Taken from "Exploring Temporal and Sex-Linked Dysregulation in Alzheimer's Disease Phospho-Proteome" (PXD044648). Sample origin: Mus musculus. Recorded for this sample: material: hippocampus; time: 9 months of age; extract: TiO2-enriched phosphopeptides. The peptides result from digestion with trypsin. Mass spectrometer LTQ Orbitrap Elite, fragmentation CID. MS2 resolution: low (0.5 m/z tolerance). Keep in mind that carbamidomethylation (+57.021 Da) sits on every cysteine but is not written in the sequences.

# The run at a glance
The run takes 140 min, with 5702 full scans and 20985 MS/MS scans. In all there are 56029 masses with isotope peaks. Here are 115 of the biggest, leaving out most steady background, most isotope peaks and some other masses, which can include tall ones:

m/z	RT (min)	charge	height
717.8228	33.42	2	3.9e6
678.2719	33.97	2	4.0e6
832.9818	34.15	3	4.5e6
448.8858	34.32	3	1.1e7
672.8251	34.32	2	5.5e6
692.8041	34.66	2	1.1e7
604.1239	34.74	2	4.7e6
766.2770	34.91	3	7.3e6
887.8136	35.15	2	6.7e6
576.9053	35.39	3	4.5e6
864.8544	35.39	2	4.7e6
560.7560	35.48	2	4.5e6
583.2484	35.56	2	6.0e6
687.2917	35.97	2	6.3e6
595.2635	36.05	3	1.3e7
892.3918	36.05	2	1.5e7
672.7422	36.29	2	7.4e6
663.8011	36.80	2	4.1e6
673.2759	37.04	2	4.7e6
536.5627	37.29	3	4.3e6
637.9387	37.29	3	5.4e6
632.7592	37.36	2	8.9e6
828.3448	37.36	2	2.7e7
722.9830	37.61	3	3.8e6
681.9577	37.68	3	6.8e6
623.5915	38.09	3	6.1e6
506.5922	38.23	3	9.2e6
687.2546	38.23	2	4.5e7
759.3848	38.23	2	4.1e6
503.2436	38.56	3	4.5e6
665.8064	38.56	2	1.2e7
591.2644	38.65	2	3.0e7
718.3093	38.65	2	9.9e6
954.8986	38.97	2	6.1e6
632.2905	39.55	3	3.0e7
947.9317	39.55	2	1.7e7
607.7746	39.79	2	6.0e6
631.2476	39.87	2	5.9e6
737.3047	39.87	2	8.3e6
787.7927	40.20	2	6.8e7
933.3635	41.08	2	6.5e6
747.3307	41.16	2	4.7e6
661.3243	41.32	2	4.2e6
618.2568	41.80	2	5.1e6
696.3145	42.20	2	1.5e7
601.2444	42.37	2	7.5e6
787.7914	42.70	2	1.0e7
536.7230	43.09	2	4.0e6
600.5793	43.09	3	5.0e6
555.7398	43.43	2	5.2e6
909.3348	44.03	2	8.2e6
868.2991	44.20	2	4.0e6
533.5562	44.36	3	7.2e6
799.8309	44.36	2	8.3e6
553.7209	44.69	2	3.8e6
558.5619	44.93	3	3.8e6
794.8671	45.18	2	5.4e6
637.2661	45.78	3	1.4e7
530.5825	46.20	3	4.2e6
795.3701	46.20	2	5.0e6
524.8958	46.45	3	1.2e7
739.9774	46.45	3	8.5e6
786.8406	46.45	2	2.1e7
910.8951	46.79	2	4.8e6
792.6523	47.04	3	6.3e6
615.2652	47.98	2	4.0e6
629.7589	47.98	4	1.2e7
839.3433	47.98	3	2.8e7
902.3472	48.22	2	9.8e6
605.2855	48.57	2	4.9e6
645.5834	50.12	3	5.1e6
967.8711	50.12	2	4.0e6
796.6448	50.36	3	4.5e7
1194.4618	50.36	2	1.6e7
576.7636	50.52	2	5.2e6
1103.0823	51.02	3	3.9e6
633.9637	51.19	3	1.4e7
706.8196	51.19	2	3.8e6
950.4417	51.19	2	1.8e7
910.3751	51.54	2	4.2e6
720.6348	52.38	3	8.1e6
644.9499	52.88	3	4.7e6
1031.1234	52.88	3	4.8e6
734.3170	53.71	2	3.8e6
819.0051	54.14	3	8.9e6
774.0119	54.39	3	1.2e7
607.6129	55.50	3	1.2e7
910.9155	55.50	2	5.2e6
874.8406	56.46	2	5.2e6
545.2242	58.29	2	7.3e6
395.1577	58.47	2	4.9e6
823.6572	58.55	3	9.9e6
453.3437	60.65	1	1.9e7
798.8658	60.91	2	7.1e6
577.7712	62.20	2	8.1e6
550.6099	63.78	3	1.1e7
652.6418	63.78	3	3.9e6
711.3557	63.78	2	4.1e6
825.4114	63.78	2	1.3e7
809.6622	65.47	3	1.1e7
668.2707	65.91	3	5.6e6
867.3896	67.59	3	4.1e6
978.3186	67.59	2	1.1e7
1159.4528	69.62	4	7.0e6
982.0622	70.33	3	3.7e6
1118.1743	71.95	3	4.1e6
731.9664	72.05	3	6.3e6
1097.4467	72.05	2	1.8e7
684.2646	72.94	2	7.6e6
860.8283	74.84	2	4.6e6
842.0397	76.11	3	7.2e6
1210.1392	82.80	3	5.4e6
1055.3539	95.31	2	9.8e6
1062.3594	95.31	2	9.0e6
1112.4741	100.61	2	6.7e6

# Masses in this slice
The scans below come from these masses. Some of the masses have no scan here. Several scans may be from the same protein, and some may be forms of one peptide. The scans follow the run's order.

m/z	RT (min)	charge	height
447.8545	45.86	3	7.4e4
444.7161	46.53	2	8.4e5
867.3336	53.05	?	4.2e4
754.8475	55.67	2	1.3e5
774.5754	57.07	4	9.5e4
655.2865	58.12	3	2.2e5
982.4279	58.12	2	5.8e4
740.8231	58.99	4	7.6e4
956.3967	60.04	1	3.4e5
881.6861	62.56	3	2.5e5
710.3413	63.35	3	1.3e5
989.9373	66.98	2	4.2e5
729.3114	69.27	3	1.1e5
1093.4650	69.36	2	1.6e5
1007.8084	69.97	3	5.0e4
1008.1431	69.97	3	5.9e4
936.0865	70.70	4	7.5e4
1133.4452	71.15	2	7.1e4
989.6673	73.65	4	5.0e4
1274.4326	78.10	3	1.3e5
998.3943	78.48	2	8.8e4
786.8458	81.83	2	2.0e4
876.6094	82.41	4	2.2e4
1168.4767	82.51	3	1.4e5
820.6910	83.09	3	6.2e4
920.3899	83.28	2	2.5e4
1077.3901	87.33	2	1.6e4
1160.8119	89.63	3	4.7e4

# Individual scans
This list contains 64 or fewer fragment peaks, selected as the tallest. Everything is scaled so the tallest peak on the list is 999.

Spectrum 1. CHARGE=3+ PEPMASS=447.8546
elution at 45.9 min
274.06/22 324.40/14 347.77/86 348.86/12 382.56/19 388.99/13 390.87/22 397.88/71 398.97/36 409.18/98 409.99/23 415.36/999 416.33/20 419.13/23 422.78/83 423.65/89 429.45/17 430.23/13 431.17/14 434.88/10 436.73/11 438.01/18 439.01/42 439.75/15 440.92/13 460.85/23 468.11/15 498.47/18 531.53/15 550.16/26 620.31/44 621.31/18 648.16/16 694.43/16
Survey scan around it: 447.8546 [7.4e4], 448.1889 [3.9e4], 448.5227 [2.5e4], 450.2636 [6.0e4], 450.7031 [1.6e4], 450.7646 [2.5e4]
Marked peaks: y6++ at 347.77, y8++ +PE at 460.85, b7++ at 422.78, b5-H3PO4+ at 550.16, parent-H3PO4+++ at 415.36
Sequence: S(ph)SS(ph)PEPVTHLK (possible); alternatively SS(ph)S(ph)PEPVTHLK (unlikely); alternatively S(ph)S(ph)SPEPVTHLK (unlikely)
Source protein: Rho GTPase-activating protein 1 (Arhgap1, Q5FWK3)

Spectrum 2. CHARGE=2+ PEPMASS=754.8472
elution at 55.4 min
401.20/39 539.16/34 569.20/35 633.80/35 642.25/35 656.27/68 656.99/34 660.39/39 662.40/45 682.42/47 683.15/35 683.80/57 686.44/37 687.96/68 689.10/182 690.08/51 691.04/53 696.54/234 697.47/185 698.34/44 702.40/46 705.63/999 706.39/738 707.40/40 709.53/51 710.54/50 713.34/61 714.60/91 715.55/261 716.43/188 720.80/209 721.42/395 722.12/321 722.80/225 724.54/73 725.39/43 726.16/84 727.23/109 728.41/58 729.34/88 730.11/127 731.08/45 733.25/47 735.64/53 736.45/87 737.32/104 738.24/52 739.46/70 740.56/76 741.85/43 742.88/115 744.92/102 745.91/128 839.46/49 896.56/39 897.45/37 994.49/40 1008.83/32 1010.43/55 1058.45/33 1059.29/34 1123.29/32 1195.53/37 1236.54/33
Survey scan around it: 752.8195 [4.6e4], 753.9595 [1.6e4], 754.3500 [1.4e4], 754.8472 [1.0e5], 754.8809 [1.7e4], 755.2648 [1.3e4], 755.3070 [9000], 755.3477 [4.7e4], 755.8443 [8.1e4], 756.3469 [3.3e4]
Marked peaks: y3+ +ILR at 401.20, y6+ +PSA at 656.27, y7+ +G at 713.34, y10+ +GGS(ph) at 994.49, y13+ +GGS at 1195.53, y7-NH3+ at 696.54, y9-H3PO4+ at 839.46, y10-H3PO4+ at 896.56, b15-H3PO4+ at 1010.43, b17-H3PO4+ at 1236.54, parent-H3PO4++ at 705.63, parent-H2O++ at 745.91
Sequence: AGGGAGGSGGS(ph)GPSAILR (possible); alternatively AGGGAGGSGGSGPS(ph)AILR (unlikely); alternatively AGGGAGGS(ph)GGSGPSAILR (unlikely)
Source protein: Voltage-dependent calcium channel gamma-8 subunit (Cacng8, Q8VHW2)

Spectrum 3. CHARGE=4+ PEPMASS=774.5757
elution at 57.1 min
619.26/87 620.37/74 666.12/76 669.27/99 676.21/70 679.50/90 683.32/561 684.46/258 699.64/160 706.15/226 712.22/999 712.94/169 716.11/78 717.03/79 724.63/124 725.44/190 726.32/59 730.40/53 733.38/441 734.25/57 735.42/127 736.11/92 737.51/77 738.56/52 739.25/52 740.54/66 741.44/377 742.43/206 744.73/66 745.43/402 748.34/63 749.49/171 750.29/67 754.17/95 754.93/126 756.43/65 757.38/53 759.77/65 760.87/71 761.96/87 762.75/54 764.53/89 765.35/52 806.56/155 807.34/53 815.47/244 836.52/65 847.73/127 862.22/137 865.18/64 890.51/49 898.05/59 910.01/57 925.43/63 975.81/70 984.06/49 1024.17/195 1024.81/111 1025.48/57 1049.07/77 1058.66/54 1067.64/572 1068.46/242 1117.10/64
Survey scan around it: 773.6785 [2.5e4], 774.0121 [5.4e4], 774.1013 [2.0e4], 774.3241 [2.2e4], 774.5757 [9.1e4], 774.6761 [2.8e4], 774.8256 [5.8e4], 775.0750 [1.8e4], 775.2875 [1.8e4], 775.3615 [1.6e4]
Marked peaks: y5+ at 619.26, y6+ +E at 748.34, y7+ +N at 862.22, y14++ at 815.47, b9+ at 1025.48, b12++ +AQL at 669.27, b13++ +Q at 733.38, b19++ at 1067.64
Sequence: TS(ph)RGSEPDDAQLQPPEDDDVNEDTVER picked at isotope +1 (unlikely); alternatively TSRGS(ph)EPDDAQLQPPEDDDVNEDTVER picked at isotope +1 (unlikely); alternatively T(ph)SRGSEPDDAQLQPPEDDDVNEDTVER picked at isotope +1 (unlikely)
Source protein: RELT-like protein 2 (Rell2, Q8BRJ3)

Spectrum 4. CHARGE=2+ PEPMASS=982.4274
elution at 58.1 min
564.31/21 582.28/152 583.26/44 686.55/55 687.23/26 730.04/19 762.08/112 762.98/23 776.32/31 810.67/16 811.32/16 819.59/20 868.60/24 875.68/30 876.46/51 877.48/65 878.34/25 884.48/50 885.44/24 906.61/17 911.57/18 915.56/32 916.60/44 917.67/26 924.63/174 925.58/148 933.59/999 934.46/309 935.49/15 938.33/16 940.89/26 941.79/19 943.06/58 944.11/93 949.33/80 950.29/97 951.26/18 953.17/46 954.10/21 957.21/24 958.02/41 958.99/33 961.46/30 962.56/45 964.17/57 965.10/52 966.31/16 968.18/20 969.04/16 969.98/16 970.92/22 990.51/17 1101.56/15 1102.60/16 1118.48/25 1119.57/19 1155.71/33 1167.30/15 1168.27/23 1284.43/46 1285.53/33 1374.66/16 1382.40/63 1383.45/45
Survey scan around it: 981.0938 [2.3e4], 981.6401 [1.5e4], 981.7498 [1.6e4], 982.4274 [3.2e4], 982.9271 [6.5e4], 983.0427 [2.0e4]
Marked peaks: y6+ at 582.28, y8+ +GH at 776.32, y9+ +T at 877.48, y11+ +QL at 1118.48, b12+ at 1382.40, y6-H2O+ at 564.31, y15-H3PO4++ at 762.08, b8-H3PO4+ at 876.46, b8-NH3+ at 957.21, b12-H3PO4+ at 1284.43, parent-H3PO4++ at 933.59, y6+ iso1 at 583.26, y9+ iso1 at 878.34, y11+ iso1 at 1119.57, b12-H3PO4+ iso1 at 1285.53, b12+ iso1 at 1383.45
Sequence: DLDGS(ph)YDQLTGHPPGPSK (probable)
Source protein: Kv channel-interacting protein 2 (Kcnip2, Q3YAB3)

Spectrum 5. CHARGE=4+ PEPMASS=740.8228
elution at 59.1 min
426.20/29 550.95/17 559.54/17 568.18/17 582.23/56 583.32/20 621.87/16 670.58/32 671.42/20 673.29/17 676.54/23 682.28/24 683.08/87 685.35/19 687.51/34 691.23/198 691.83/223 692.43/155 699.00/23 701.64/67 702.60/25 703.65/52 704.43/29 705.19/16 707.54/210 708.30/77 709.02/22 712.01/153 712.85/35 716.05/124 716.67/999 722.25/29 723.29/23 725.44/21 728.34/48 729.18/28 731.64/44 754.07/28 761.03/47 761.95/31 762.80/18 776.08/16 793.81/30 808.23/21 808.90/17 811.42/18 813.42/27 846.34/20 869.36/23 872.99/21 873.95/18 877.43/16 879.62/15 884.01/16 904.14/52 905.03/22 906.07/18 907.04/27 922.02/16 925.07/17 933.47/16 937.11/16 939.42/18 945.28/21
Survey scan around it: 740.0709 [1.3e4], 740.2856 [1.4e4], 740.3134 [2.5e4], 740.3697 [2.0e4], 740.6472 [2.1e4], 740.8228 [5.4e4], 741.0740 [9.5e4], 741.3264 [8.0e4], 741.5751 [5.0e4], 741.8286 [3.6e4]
Marked peaks: y6+ at 582.23, y19+++ at 707.54, b15-H3PO4++ at 872.99, parent-H3PO4++++ at 716.67, y6+ iso1 at 583.32
Sequence: KES(ph)LSESRDLDGS(ph)YDQLTGHPPGPSK (possible); alternatively KESLS(ph)ESRDLDGS(ph)YDQLTGHPPGPSK (unlikely); alternatively KESLSES(ph)RDLDGS(ph)YDQLTGHPPGPSK (unlikely)
Source protein: Kv channel-interacting protein 2 (Kcnip2, Q3YAB3)

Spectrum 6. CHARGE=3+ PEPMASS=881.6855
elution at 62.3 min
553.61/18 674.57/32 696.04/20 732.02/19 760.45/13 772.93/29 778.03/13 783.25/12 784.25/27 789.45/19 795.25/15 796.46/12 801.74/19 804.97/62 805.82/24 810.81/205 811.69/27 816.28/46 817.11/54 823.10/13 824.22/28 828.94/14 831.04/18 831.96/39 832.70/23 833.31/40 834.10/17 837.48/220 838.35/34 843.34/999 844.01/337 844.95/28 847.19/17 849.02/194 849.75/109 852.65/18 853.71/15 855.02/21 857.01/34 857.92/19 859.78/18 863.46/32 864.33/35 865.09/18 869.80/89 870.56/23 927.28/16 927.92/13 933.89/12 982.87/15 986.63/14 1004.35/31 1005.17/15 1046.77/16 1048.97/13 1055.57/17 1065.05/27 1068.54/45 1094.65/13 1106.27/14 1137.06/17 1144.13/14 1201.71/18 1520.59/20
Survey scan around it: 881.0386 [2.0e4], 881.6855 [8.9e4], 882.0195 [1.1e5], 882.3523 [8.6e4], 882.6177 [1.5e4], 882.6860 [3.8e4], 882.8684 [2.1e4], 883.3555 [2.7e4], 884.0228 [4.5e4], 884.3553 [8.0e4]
Marked peaks: y10++ at 674.57, y13-H3PO4++ at 804.97, b13-H2O++ at 844.01, parent-H3PO4+++ at 849.02
Sequence: QLEYQQFEDDKLS(ph)QRSSS(ph)S(ph)K (unlikely); alternatively QLEYQQFEDDKLS(ph)QRSS(ph)SS(ph)K (unlikely); alternatively QLEYQQFEDDKLS(ph)QRS(ph)SSS(ph)K (unlikely); alternatively QLEYQQFEDDKLS(ph)QRSS(ph)S(ph)SK (unlikely)
Source protein: Band 4.1-like protein 3 (Epb41l3, Q9WV92), if the peptide is right

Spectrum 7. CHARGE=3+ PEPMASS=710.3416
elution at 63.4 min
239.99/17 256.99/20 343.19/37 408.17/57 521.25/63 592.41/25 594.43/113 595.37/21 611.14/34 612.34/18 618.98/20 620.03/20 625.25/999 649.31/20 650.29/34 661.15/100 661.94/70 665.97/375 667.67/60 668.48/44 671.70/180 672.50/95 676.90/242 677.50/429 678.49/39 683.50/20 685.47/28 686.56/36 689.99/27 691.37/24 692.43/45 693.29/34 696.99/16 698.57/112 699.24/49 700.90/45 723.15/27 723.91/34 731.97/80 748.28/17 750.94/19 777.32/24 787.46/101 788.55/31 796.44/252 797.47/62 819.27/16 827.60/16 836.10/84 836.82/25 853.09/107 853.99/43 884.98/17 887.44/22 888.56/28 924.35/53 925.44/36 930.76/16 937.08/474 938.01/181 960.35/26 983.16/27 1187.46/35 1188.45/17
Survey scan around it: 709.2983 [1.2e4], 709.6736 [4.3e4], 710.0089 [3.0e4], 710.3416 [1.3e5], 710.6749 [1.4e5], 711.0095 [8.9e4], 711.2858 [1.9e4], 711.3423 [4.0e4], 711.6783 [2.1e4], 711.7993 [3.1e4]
Marked peaks: y3+ +PVK at 343.19, y11+ at 1187.46, y11++ at 594.43, y13++ +QF at 731.97, y14++ +E at 796.44, y15++ +L at 853.09, y17++ +PA at 937.08, y17+++ at 625.25, b13++ at 691.37, y14-H2O++ at 787.46, b4-NH3+ at 408.17, b5-NH3+ at 521.25, b7-H2O+ at 777.32, parent-H3PO4+++ at 677.50, y11+ iso1 at 1188.45
Sequence: QQPALEQFPEAAAHST(ph)PVK (likely); alternatively QQPALEQFPEAAAHS(ph)TPVK (unlikely)
Source protein: Band 4.1-like protein 3 (Epb41l3, Q9WV92)

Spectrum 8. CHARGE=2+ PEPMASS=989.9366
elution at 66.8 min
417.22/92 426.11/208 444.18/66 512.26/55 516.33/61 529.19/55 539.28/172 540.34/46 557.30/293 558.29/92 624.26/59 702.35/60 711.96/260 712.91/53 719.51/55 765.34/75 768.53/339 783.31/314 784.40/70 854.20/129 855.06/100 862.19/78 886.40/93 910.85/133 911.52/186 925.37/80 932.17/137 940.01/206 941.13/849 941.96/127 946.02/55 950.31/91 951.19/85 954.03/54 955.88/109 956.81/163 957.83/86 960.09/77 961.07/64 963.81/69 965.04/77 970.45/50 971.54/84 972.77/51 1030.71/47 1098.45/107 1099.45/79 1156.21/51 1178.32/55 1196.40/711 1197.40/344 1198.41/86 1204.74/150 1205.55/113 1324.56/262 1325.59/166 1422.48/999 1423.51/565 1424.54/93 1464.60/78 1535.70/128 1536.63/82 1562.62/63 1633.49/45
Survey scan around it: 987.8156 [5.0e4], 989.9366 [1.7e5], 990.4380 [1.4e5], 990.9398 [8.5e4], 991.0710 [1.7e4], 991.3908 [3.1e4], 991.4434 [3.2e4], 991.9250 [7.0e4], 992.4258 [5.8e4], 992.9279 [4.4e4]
Marked peaks: none
Sequence: unidentified

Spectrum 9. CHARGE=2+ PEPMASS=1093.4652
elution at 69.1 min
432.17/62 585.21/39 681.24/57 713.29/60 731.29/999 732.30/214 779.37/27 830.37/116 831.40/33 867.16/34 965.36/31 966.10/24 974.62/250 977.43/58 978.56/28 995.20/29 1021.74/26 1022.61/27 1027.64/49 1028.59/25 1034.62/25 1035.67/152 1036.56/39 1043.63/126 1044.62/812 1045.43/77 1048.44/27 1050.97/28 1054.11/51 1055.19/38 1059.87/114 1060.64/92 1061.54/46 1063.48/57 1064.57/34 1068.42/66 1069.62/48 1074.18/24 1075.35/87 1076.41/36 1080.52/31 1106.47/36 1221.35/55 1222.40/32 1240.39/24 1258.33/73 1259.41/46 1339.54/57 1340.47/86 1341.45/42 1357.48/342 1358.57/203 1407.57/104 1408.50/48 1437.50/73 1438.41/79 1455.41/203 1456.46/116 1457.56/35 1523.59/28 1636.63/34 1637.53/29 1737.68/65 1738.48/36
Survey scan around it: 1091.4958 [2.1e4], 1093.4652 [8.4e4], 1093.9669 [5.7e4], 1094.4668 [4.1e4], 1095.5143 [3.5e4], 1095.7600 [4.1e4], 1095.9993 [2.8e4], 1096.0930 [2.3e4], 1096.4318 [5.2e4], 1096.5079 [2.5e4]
Marked peaks: y4+ at 432.17, y7+ +PSD at 731.29, y8+ +V at 830.37, y9+ +F at 977.43, y10+ +E at 1106.47, y13+ +GED at 1407.57, y15+ +ND at 1636.63, y18++ +PIT at 974.62, b7+ at 779.37, b9+ +GE at 965.36, b13+ at 1455.41, y7-H2O+ at 713.29, b7-H3PO4+ at 681.24, b12-H3PO4+ at 1258.33, b12-NH3+ at 1339.54, b13-H3PO4+ at 1357.48, b13-H2O+ at 1437.50, b13-NH3+ at 1438.41, parent-H3PO4++ at 1044.62, y7+ iso1 at 732.30, y8+ iso1 at 831.40, y9+ iso1 at 978.56, b12-H3PO4+ iso1 at 1259.41, b13-H3PO4+ iso1 at 1358.57, y13+ iso1 at 1408.50, b13+ iso1 at 1456.46, y15+ iso1 at 1637.53
Sequence: AS(ph)PITNDGEDEFVPSDGLDK (confident)
Source protein: DNA topoisomerase 2-beta (Top2b, Q64511)

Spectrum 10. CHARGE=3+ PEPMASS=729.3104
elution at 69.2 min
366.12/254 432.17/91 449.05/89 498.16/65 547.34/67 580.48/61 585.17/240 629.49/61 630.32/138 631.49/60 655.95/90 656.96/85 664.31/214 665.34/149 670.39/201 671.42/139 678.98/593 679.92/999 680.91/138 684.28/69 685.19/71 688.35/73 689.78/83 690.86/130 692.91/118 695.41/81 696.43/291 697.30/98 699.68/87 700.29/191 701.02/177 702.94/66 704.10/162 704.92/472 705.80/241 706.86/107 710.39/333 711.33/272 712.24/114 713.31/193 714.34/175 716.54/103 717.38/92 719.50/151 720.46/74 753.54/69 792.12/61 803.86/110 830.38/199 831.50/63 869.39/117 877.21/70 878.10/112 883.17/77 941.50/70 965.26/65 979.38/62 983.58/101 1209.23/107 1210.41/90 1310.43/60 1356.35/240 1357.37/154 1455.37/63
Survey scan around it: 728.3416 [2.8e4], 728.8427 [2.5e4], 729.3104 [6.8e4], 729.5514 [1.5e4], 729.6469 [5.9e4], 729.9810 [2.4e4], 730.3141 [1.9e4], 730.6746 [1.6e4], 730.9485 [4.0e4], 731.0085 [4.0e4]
Same neutral mass as scan 9, in a different charge state and at about the same time. The peaks in common include scan 9's b9+, b13+, y4+ and y8+.
Marked peaks: y4+ at 432.17, y5+ +D at 547.34, y7++ +PS at 366.12, y8+ +V at 830.38, y13++ at 704.10, y16++ +TND at 869.39, b4+ at 449.05, b6+ +TN at 664.31, b9+ +DGE at 965.26, b11+ +DE at 1209.23, b12+ +F at 1356.35, b12++ at 678.98, b13+ +V at 1455.37, b16++ +PSD at 878.10, y7-H2O+ at 713.31, y13-H2O++ at 695.41, b13-H2O++ at 719.50, y8+ iso1 at 831.50, b11+ iso1 at 1210.41, b12+ iso1 at 1357.37
Sequence: AS(ph)PITNDGEDEFVPSDGLDK (probable)
Source protein: DNA topoisomerase 2-beta (Top2b, Q64511)

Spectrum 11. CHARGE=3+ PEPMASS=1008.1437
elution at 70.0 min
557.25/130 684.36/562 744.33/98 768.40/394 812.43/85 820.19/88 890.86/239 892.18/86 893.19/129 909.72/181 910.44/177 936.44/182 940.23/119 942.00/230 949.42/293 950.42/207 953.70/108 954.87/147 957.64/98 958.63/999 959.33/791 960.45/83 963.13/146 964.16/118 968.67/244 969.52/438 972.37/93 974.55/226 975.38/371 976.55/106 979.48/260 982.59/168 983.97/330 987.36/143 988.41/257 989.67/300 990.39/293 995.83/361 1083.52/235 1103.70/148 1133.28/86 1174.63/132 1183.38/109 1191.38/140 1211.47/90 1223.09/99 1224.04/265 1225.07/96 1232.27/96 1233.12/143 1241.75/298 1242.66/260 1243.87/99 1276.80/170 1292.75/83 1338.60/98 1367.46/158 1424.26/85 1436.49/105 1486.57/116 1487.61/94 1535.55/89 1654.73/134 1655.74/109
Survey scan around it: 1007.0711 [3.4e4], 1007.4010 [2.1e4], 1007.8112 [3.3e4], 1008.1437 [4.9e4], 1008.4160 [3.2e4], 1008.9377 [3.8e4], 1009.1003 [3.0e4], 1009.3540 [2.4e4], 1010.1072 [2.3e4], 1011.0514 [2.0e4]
Marked peaks: y8+ at 988.41, y11+ +PTT(ph) at 1367.46, y11++ at 684.36, y13+ +PA at 1535.55, y13++ at 768.40, y16++ +GTS at 890.86, y20++ at 1083.52, b12+ at 1241.75, b15+ +GTS at 1486.57, b17+ +PA at 1654.73, b27++ at 1424.26, b20-H3PO4++ at 968.67, parent-H3PO4+++ at 975.38, b12+ iso1 at 1242.66, b15+ iso1 at 1487.61, b17+ iso1 at 1655.74
Sequence: LLTPNPGYGTQVGTSPAPTT(ph)PTEEEDLR picked at isotope +1 (unlikely); alternatively LLTPNPGYGTQVGTSPAPT(ph)TPTEEEDLR picked at isotope +1 (unlikely)
Source protein: Mucolipin-1 (Mcoln1, Q99J21), if the peptide is right

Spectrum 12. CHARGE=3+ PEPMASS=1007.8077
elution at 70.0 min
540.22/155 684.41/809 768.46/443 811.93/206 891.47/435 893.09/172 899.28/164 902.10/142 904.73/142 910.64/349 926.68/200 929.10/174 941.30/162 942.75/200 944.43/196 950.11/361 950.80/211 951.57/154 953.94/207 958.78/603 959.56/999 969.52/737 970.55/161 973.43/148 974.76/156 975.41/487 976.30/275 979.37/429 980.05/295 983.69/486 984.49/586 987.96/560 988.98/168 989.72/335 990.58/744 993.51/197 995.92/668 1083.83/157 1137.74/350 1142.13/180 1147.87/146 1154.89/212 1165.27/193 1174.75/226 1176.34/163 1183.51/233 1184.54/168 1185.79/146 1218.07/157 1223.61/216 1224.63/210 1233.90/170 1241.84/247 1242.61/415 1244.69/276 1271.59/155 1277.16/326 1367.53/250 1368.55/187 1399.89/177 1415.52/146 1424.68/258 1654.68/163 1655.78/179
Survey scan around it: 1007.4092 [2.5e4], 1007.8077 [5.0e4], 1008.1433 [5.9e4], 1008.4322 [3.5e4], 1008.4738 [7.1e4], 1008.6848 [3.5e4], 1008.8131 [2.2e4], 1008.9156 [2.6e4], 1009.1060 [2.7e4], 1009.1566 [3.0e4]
Marked peaks: y7+ at 891.47, y11+ at 1367.53, y11++ at 684.41, y13++ +PA at 768.46, y14++ +S at 811.93, y20++ at 1083.83, y21++ +Y at 1165.27, b14+ at 1399.89, b17+ +SPA at 1654.68, b12-H2O+ at 1223.61, b12+ or y23++ at 1241.84, parent-H3PO4+++ at 975.41, b12-H2O+ iso1 at 1224.63, y11+ iso1 at 1368.55, b17+ iso1 at 1655.78
Sequence: LLTPNPGYGTQVGTSPAPTT(ph)PTEEEDLR (likely); alternatively LLTPNPGYGTQVGTSPAPT(ph)TPTEEEDLR (unlikely)
Source protein: Mucolipin-1 (Mcoln1, Q99J21)

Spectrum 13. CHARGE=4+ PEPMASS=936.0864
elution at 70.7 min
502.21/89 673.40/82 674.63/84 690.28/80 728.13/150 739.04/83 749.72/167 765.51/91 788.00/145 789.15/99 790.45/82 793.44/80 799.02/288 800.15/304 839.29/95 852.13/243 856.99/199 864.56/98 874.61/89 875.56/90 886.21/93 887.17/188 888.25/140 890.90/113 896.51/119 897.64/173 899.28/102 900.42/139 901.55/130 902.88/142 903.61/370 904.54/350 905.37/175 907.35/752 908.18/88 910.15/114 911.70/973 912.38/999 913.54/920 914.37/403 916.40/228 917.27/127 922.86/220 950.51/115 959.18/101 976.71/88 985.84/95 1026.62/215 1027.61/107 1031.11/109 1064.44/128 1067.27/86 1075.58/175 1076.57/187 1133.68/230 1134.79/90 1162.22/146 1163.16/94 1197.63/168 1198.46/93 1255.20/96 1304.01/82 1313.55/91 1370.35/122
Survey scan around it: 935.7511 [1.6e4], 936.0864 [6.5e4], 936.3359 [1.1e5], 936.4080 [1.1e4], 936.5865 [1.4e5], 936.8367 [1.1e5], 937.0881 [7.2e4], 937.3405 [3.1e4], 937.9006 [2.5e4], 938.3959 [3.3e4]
Marked peaks: y5+ at 673.40, y7+ +QD at 916.40, y17++ at 959.18, b13++ at 749.72, b15++ +VD at 856.99, b18++ +LPE at 1026.62, b20++ +VD at 1133.68, b21++ +G at 1162.22, b22++ +A at 1197.63, b23++ +D at 1255.20, b25++ +DD at 1370.35, y6-H3PO4+ at 690.28, y7-NH3+ at 899.28, parent-H3PO4++++ at 911.70, y7+ iso1 at 917.27
Sequence: FSEM(ox)MDHMGGDEDVDLPEVDGADDDSQDS(ph)DDEK (unlikely); alternatively FSEMM(ox)DHMGGDEDVDLPEVDGADDDSQDS(ph)DDEK (unlikely); alternatively FSEMMDHM(ox)GGDEDVDLPEVDGADDDSQDS(ph)DDEK (unlikely)
Source protein: Prostaglandin E synthase 3 (Ptges3, Q9R0Q7)

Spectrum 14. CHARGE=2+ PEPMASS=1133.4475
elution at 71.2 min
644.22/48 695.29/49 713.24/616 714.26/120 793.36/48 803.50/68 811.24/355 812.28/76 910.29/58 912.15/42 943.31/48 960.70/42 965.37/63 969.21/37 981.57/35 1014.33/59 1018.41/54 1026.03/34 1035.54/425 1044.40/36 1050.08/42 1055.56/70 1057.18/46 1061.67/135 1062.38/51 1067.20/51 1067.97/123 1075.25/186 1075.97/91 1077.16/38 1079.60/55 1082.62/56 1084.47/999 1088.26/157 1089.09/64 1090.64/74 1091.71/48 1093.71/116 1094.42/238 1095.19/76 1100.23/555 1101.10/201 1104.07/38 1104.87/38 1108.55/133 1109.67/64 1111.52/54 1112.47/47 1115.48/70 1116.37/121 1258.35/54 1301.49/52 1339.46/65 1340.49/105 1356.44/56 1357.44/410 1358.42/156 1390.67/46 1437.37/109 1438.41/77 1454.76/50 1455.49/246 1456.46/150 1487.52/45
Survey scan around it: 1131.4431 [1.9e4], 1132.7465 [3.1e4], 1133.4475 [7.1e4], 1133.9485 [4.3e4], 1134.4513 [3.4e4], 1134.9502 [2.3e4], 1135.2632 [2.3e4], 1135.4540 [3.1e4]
Relative to scan 9, the neutral mass is about 79.96 Da heavier. The peaks in common include scan 9's b13+. Moved by the same mass: scan 9's y7+ to 811.24, y8+ to 910.29, y13+ to 1487.52.
Marked peaks: y7+ at 811.24, y8+ +V at 910.29, y11+ +DEF at 1301.49, y13+ +GE at 1487.52, b12+ at 1356.44, b13+ +V at 1455.49, y7-H3PO4+ at 713.24, b10-H2O+ at 1062.38, b11-H3PO4+ at 1111.52, b12-H3PO4+ at 1258.35, b12-NH3+ at 1339.46, b13-H3PO4+ at 1357.44, b13-H2O+ at 1437.37, b14-H3PO4+ at 1454.76, parent-H3PO4++ at 1084.47, b11-H3PO4+ iso1 at 1112.47, b13-H3PO4+ iso1 at 1358.42, b13+ iso1 at 1456.46
Sequence: AS(ph)PITNDGEDEFVPS(ph)DGLDK (probable)
Source protein: DNA topoisomerase 2-beta (Top2b, Q64511)

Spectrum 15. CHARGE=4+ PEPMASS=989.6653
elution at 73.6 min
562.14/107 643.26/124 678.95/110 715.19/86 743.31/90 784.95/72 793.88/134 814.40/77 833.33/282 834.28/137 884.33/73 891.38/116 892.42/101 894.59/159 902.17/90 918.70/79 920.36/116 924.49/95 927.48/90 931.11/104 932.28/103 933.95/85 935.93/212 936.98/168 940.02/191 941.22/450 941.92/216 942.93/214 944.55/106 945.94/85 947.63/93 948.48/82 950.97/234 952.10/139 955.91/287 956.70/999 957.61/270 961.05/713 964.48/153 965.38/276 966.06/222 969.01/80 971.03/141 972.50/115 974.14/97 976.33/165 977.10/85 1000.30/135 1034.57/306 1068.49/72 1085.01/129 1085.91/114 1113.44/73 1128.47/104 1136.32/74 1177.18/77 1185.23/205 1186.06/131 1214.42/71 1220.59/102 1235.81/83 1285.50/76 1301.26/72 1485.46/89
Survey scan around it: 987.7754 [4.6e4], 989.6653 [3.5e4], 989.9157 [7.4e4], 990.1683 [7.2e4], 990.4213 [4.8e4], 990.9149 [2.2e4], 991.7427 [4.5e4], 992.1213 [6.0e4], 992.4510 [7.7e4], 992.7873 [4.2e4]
Marked peaks: y7+ at 833.33, y8+ +S(ph) at 1000.30, y9+ +L at 1113.44, y14++ at 814.40, y18++ at 1034.57, y19++ +T at 1085.01, y20++ +S at 1128.47, b5+ at 562.14, b11+ at 1214.42, b12+ +A at 1285.50, y21-H3PO4++ at 1136.32, b18-H2O++ at 935.93, b19-H3PO4++ at 944.55, b23-H2O++ at 1220.59, b14+ or y27++ at 1485.46, parent-H3PO4++++ at 965.38, y7+ iso1 at 834.28
Sequence: APS(ph)PEPPTEEVAAETNSTPDDLEAQDALS(ph)PETTEEK (likely); alternatively APSPEPPT(ph)EEVAAETNSTPDDLEAQDALS(ph)PETTEEK (unlikely)
Source protein: NCK-interacting protein with SH3 domain (Nckipsd, Q9ESJ4)

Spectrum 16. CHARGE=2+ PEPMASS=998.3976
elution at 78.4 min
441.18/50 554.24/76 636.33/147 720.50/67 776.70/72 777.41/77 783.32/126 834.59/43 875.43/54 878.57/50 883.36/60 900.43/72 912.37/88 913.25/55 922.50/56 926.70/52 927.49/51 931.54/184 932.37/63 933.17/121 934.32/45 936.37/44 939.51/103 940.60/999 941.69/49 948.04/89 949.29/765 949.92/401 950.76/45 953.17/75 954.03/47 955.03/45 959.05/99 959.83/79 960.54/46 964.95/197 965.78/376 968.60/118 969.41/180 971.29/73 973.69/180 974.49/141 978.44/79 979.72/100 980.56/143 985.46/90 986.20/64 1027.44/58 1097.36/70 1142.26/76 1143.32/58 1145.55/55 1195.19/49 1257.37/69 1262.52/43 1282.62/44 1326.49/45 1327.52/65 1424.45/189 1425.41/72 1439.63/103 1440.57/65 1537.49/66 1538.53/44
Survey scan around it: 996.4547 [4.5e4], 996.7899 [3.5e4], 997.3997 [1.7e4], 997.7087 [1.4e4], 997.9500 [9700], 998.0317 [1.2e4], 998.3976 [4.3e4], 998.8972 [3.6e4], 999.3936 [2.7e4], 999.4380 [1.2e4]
Marked peaks: y5+ at 636.33, y6+ +F at 783.32, y7+ +E at 912.37, y8+ +D at 1027.44, y10+ +DD at 1257.37, y11+ +S(ph) at 1424.45, y12+ +L at 1537.49, y14++ +DI at 883.36, b8+ at 969.41, y11-H3PO4+ at 1326.49, y12-H3PO4+ at 1439.63, b4-H2O+ at 441.18, b5-H2O+ at 554.24, b11-H3PO4+ at 1262.52, parent-H3PO4++ at 949.29, y7+ iso1 at 913.25, y11+ iso1 at 1425.41, y12-H3PO4+ iso1 at 1440.57, y12+ iso1 at 1538.53
Sequence: ETDILS(ph)DDDEFCESLK (confident)
Source protein: Rho guanine nucleotide exchange factor TIAM1 (Tiam1, Q60610)

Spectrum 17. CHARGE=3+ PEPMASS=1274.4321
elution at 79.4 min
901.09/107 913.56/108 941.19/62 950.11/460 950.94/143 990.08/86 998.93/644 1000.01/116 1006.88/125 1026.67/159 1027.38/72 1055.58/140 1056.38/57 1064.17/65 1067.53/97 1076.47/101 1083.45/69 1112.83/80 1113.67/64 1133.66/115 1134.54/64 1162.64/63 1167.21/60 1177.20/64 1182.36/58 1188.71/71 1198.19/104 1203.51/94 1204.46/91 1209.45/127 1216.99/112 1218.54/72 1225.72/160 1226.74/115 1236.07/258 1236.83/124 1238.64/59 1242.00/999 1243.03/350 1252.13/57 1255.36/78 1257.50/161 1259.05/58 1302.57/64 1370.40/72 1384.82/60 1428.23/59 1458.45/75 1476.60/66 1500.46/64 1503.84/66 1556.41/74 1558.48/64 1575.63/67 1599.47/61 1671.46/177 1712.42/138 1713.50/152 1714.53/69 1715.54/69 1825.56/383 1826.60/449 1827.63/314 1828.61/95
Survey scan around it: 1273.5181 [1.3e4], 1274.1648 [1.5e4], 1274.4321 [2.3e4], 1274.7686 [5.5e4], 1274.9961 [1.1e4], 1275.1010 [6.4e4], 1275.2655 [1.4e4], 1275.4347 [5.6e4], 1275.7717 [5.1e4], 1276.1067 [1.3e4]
Marked peaks: y9+ at 1198.19, y11+ +DD at 1428.23, y13+ +GA at 1556.41, y14+ +D at 1671.46, y16++ +EV at 950.11, y17++ +P at 998.93, y18++ +L at 1055.58, y19++ +D at 1112.83, y32+++ at 1225.72, b15+ at 1712.42, b16+ +L at 1825.56, b16++ at 913.56, b18++ +PE at 1026.67, b20++ +VD at 1133.66, y13-H3PO4+ at 1458.45, parent-H3PO4+++ at 1242.00, b15+ iso1 at 1713.50, b16+ iso1 at 1826.60
Sequence: FSEM(ox)MDHMGGDEDVDLPEVDGADDDS(ph)QDS(ph)DDEK (unlikely); alternatively FSEMM(ox)DHMGGDEDVDLPEVDGADDDS(ph)QDS(ph)DDEK (unlikely); alternatively FSEMMDHM(ox)GGDEDVDLPEVDGADDDS(ph)QDS(ph)DDEK (unlikely)
Source protein: Prostaglandin E synthase 3 (Ptges3, Q9R0Q7)

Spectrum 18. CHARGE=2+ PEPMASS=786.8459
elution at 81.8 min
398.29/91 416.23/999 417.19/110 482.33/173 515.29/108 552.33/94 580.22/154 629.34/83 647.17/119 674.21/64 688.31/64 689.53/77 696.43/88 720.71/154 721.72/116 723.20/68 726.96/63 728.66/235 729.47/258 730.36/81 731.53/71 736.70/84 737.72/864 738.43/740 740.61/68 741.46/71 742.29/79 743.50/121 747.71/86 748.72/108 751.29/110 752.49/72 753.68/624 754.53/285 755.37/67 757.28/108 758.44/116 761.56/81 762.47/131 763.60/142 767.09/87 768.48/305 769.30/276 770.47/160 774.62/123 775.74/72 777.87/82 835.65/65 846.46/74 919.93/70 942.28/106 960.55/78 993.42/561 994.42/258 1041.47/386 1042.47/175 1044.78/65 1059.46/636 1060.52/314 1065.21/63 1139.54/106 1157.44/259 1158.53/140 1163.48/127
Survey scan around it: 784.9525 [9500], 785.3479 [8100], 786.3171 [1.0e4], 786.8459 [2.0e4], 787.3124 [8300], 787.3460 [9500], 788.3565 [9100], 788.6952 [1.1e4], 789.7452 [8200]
Marked peaks: y4+ at 416.23, y5+ +V at 515.29, y8+ +DDT at 846.46, y9+ +F at 993.42, y11+ +GI at 1163.48, b5+ at 580.22, b10+ at 1157.44, b5-H3PO4+ at 482.33, b6-H3PO4+ at 629.34, b9-H3PO4+ at 960.55, b10-H3PO4+ at 1059.46, parent-H3PO4++ at 737.72, parent-H2O++ at 777.87, y4+ iso1 at 417.19, y9+ iso1 at 994.42, b10-H3PO4+ iso1 at 1060.52, b10+ iso1 at 1158.53
Sequence: S(ph)LEGIFDDTVPDGK (confident)
Source protein: Rho guanine nucleotide exchange factor TIAM1 (Tiam1, Q60610)

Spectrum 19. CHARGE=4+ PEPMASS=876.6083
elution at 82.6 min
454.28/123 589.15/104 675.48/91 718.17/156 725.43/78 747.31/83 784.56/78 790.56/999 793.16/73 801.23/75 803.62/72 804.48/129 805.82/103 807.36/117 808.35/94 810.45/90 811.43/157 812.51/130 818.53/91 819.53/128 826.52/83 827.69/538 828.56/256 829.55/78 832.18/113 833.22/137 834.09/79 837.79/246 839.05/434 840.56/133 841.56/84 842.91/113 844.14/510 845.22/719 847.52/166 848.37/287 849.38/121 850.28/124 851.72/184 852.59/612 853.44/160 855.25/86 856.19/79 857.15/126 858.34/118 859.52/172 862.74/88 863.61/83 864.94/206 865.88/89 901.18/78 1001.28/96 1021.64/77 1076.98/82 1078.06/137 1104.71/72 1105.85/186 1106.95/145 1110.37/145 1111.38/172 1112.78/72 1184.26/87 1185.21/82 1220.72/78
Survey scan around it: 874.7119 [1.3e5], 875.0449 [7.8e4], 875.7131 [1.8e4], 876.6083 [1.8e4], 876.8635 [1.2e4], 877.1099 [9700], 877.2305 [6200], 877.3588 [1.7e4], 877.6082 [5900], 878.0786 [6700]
Marked peaks: y5+ at 589.15, y6+ +E at 718.17, y13++ at 747.31, b5+ at 454.28, b18++ at 864.94, b10-H2O+ at 847.52, b21-H3PO4++ at 1021.64, parent-H3PO4++++ at 852.59
Sequence: LGGLLPAGGENGPEAT(ph)DVS(ph)DEDEAAEMEDEAVR (probable)
Source protein: 1-phosphatidylinositol 4,5-bisphosphate phosphodiesterase delta-1 (Plcd1, Q8R3B1)

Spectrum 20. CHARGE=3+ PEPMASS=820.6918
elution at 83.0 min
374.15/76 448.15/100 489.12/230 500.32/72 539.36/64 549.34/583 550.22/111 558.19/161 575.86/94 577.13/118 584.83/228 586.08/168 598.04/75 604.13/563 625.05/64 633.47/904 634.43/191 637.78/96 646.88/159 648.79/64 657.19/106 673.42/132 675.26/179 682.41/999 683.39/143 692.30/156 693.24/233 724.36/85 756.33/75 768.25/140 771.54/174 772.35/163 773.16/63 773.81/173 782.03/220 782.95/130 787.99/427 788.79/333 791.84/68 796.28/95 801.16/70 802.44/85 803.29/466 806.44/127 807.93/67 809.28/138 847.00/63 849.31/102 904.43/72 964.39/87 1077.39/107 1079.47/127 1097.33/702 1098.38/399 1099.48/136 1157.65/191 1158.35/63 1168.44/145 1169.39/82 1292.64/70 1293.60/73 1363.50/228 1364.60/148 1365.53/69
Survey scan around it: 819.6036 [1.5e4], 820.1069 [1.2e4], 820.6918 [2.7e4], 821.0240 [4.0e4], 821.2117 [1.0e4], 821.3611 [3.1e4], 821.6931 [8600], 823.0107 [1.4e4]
Marked peaks: y6+ at 768.25, y9+ +PTM at 1097.33, y9++ at 549.34, y10+ +A at 1168.44, y10++ at 584.83, y11++ +Q at 648.79, y14++ +DLS at 806.44, b6+ at 849.31, b7+ +D at 964.39, b8+ +L at 1077.39, b8++ at 539.36, b10+ +SQ at 1292.64, b10++ at 646.88, b11+ +A at 1363.50, b11++ at 682.41, b14++ +PTM at 847.00, b15++ +D at 904.43, b19++ at 1157.65, y9-H2O+ at 1079.47, y9-H3PO4++ at 500.32, y10-H2O++ at 575.86, b10-H3PO4++ at 598.04, b10-H2O++ at 637.78, b11-H3PO4++ at 633.47, b11-H2O++ at 673.42, y12++ or a5+ at 692.30, parent-H3PO4+++ at 787.99, y9+ iso1 at 1098.38, y10+ iso1 at 1169.39, b11+ iso1 at 1364.60
Sequence: RLS(ph)PWEDLSQAPTMDS(ph)PLEK (confident)
Source protein: Phospholipid phosphatase-related protein type 2 (Plppr2, Q8VCY8)

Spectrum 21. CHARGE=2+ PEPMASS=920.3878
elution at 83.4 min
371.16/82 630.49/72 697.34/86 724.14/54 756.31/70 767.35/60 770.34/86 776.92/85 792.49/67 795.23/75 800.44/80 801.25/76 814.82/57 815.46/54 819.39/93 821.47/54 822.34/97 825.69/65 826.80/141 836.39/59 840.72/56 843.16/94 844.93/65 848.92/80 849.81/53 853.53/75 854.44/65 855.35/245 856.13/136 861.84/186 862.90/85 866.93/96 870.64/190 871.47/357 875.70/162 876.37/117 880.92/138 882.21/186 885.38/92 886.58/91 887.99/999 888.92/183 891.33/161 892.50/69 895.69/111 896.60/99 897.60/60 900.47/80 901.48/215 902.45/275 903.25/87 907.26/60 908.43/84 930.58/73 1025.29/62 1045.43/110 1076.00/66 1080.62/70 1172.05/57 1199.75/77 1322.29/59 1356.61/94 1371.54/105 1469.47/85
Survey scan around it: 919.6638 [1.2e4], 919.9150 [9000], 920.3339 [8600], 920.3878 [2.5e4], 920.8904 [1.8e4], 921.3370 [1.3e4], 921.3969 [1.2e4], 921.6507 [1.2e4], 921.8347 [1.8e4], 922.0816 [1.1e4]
Marked peaks: y4+ at 371.16, y8+ at 815.46, y9+ +D at 930.58, y10+ +D at 1045.43, y13+ +PDV at 1356.61, b8+ at 795.23, b10+ +DD at 1025.29, b13+ +PEA at 1322.29, b14+ +F at 1469.47, b8-H3PO4+ at 697.34, b14-H3PO4+ at 1371.54, a8+ at 767.35, parent-H3PO4++ at 871.47
Sequence: SSAS(ph)APDVDDPEAFPALA (unlikely); alternatively S(ph)SASAPDVDDPEAFPALA (unlikely); alternatively SS(ph)ASAPDVDDPEAFPALA (unlikely)
Source protein: SERPINE1 mRNA-binding protein 1 (Serbp1, Q9CY58)

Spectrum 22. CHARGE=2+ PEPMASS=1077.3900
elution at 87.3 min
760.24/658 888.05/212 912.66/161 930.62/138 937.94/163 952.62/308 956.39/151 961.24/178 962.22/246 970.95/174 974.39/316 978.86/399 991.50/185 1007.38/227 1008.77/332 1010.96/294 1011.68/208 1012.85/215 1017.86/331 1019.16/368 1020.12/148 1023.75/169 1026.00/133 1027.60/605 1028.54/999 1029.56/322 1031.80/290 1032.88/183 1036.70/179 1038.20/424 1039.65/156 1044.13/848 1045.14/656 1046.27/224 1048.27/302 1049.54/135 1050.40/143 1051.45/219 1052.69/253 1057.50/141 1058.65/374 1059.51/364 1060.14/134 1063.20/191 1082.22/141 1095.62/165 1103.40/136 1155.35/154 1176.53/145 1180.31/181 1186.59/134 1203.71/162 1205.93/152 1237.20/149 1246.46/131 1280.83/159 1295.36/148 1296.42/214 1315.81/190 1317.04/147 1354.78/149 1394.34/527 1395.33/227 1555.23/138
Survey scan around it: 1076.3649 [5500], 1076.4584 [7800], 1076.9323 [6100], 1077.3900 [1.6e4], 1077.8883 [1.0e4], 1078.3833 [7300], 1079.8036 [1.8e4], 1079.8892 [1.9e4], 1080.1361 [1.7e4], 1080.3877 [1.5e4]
Marked peaks: none
Sequence: unassigned

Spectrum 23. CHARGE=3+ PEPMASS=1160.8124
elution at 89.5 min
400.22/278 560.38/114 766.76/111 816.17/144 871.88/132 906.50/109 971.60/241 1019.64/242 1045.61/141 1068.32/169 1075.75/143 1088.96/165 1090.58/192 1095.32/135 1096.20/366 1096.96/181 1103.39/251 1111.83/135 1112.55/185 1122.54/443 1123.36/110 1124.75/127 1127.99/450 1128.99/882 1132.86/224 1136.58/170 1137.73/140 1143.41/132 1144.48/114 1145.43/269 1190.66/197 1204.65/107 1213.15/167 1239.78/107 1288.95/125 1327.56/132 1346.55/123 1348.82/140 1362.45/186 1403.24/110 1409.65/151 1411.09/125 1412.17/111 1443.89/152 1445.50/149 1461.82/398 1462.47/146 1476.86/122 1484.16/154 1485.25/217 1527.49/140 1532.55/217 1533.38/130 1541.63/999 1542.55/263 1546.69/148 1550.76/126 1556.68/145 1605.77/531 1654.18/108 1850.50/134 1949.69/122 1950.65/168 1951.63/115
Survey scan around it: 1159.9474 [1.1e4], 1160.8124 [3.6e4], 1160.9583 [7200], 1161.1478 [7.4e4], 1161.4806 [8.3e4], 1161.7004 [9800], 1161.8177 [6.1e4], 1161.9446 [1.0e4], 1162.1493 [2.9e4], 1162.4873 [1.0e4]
Marked peaks: y3+ +QPR at 400.22, y8+ at 1019.64, y13++ at 816.17, b5+ at 560.38, b10+ at 1190.66, b19++ at 1090.58, b22++ +DS(ph)D at 1288.95, b24++ +ED at 1411.09, b24-H3PO4++ at 1362.45, parent-H3PO4+++ at 1127.99
Sequence: TFTPLPEFEQDEDDGEVTEDS(ph)DEDFIQPR (possible); alternatively TFTPLPEFEQDEDDGEVT(ph)EDSDEDFIQPR (unlikely)
Source protein: E3 ubiquitin-protein ligase TRIM33 (Trim33, Q99PP7)

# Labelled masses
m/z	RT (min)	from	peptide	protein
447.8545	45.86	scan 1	S(ph)SS(ph)PEPVTHLK (site uncertain)	Arhgap1
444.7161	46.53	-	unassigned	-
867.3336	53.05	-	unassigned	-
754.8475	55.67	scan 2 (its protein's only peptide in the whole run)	AGGGAGGSGGS(ph)GPSAILR (site uncertain)	Cacng8 (rests on one peptide)
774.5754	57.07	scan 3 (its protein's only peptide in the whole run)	TS(ph)RGSEPDDAQLQPPEDDDVNEDTVER picked at isotope +1 (site uncertain)	Rell2 (rests on one peptide)
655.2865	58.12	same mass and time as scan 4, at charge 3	DLDGS(ph)YDQLTGHPPGPSK	Kcnip2
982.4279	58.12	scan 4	DLDGS(ph)YDQLTGHPPGPSK	Kcnip2
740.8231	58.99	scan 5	KES(ph)LSESRDLDGS(ph)YDQLTGHPPGPSK (site uncertain)	Kcnip2
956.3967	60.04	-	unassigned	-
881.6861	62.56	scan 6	QLEYQQFEDDKLS(ph)QRSSS(ph)S(ph)K (only a guess)	Epb41l3, if the peptide is right
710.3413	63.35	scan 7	QQPALEQFPEAAAHST(ph)PVK (site uncertain)	Epb41l3
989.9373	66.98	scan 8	unassigned	-
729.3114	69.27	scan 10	AS(ph)PITNDGEDEFVPSDGLDK	Top2b
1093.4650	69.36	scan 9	AS(ph)PITNDGEDEFVPSDGLDK	Top2b
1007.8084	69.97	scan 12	LLTPNPGYGTQVGTSPAPTT(ph)PTEEEDLR (site uncertain)	Mcoln1
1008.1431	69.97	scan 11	LLTPNPGYGTQVGTSPAPTT(ph)PTEEEDLR picked at isotope +1 (only a guess)	Mcoln1, if the peptide is right
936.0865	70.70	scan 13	FSEM(ox)MDHMGGDEDVDLPEVDGADDDSQDS(ph)DDEK (site uncertain)	Ptges3
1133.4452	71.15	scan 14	AS(ph)PITNDGEDEFVPS(ph)DGLDK	Top2b
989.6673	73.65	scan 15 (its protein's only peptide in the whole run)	APS(ph)PEPPTEEVAAETNSTPDDLEAQDALS(ph)PETTEEK (site uncertain)	Nckipsd (rests on one peptide)
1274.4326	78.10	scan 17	FSEM(ox)MDHMGGDEDVDLPEVDGADDDS(ph)QDS(ph)DDEK (site uncertain)	Ptges3
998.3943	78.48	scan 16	ETDILS(ph)DDDEFCESLK	Tiam1
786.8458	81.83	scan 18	S(ph)LEGIFDDTVPDGK	Tiam1
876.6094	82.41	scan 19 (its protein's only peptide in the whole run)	LGGLLPAGGENGPEAT(ph)DVS(ph)DEDEAAEMEDEAVR	Plcd1 (rests on one peptide)
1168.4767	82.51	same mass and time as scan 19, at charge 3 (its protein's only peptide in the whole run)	LGGLLPAGGENGPEAT(ph)DVS(ph)DEDEAAEMEDEAVR	Plcd1 (rests on one peptide)
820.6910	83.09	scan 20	RLS(ph)PWEDLSQAPTMDS(ph)PLEK	Plppr2
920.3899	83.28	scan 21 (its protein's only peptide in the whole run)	SSAS(ph)APDVDDPEAFPALA (site uncertain)	Serbp1 (rests on one peptide)
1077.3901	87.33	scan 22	unassigned	-
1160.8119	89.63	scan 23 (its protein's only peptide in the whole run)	TFTPLPEFEQDEDDGEVTEDS(ph)DEDFIQPR (site uncertain)	Trim33 (rests on one peptide)

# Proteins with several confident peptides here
- Scans 4 and 5: 2 peptides of Kv channel-interacting protein 2 (Kcnip2, Q3YAB3). These scans cover residues 7-32 of its 270 residues.
- Scans 16 and 18: 2 peptides of Rho guanine nucleotide exchange factor TIAM1 (Tiam1, Q60610). These scans cover residues 726-739 and 1501-1516 of its 1591 residues.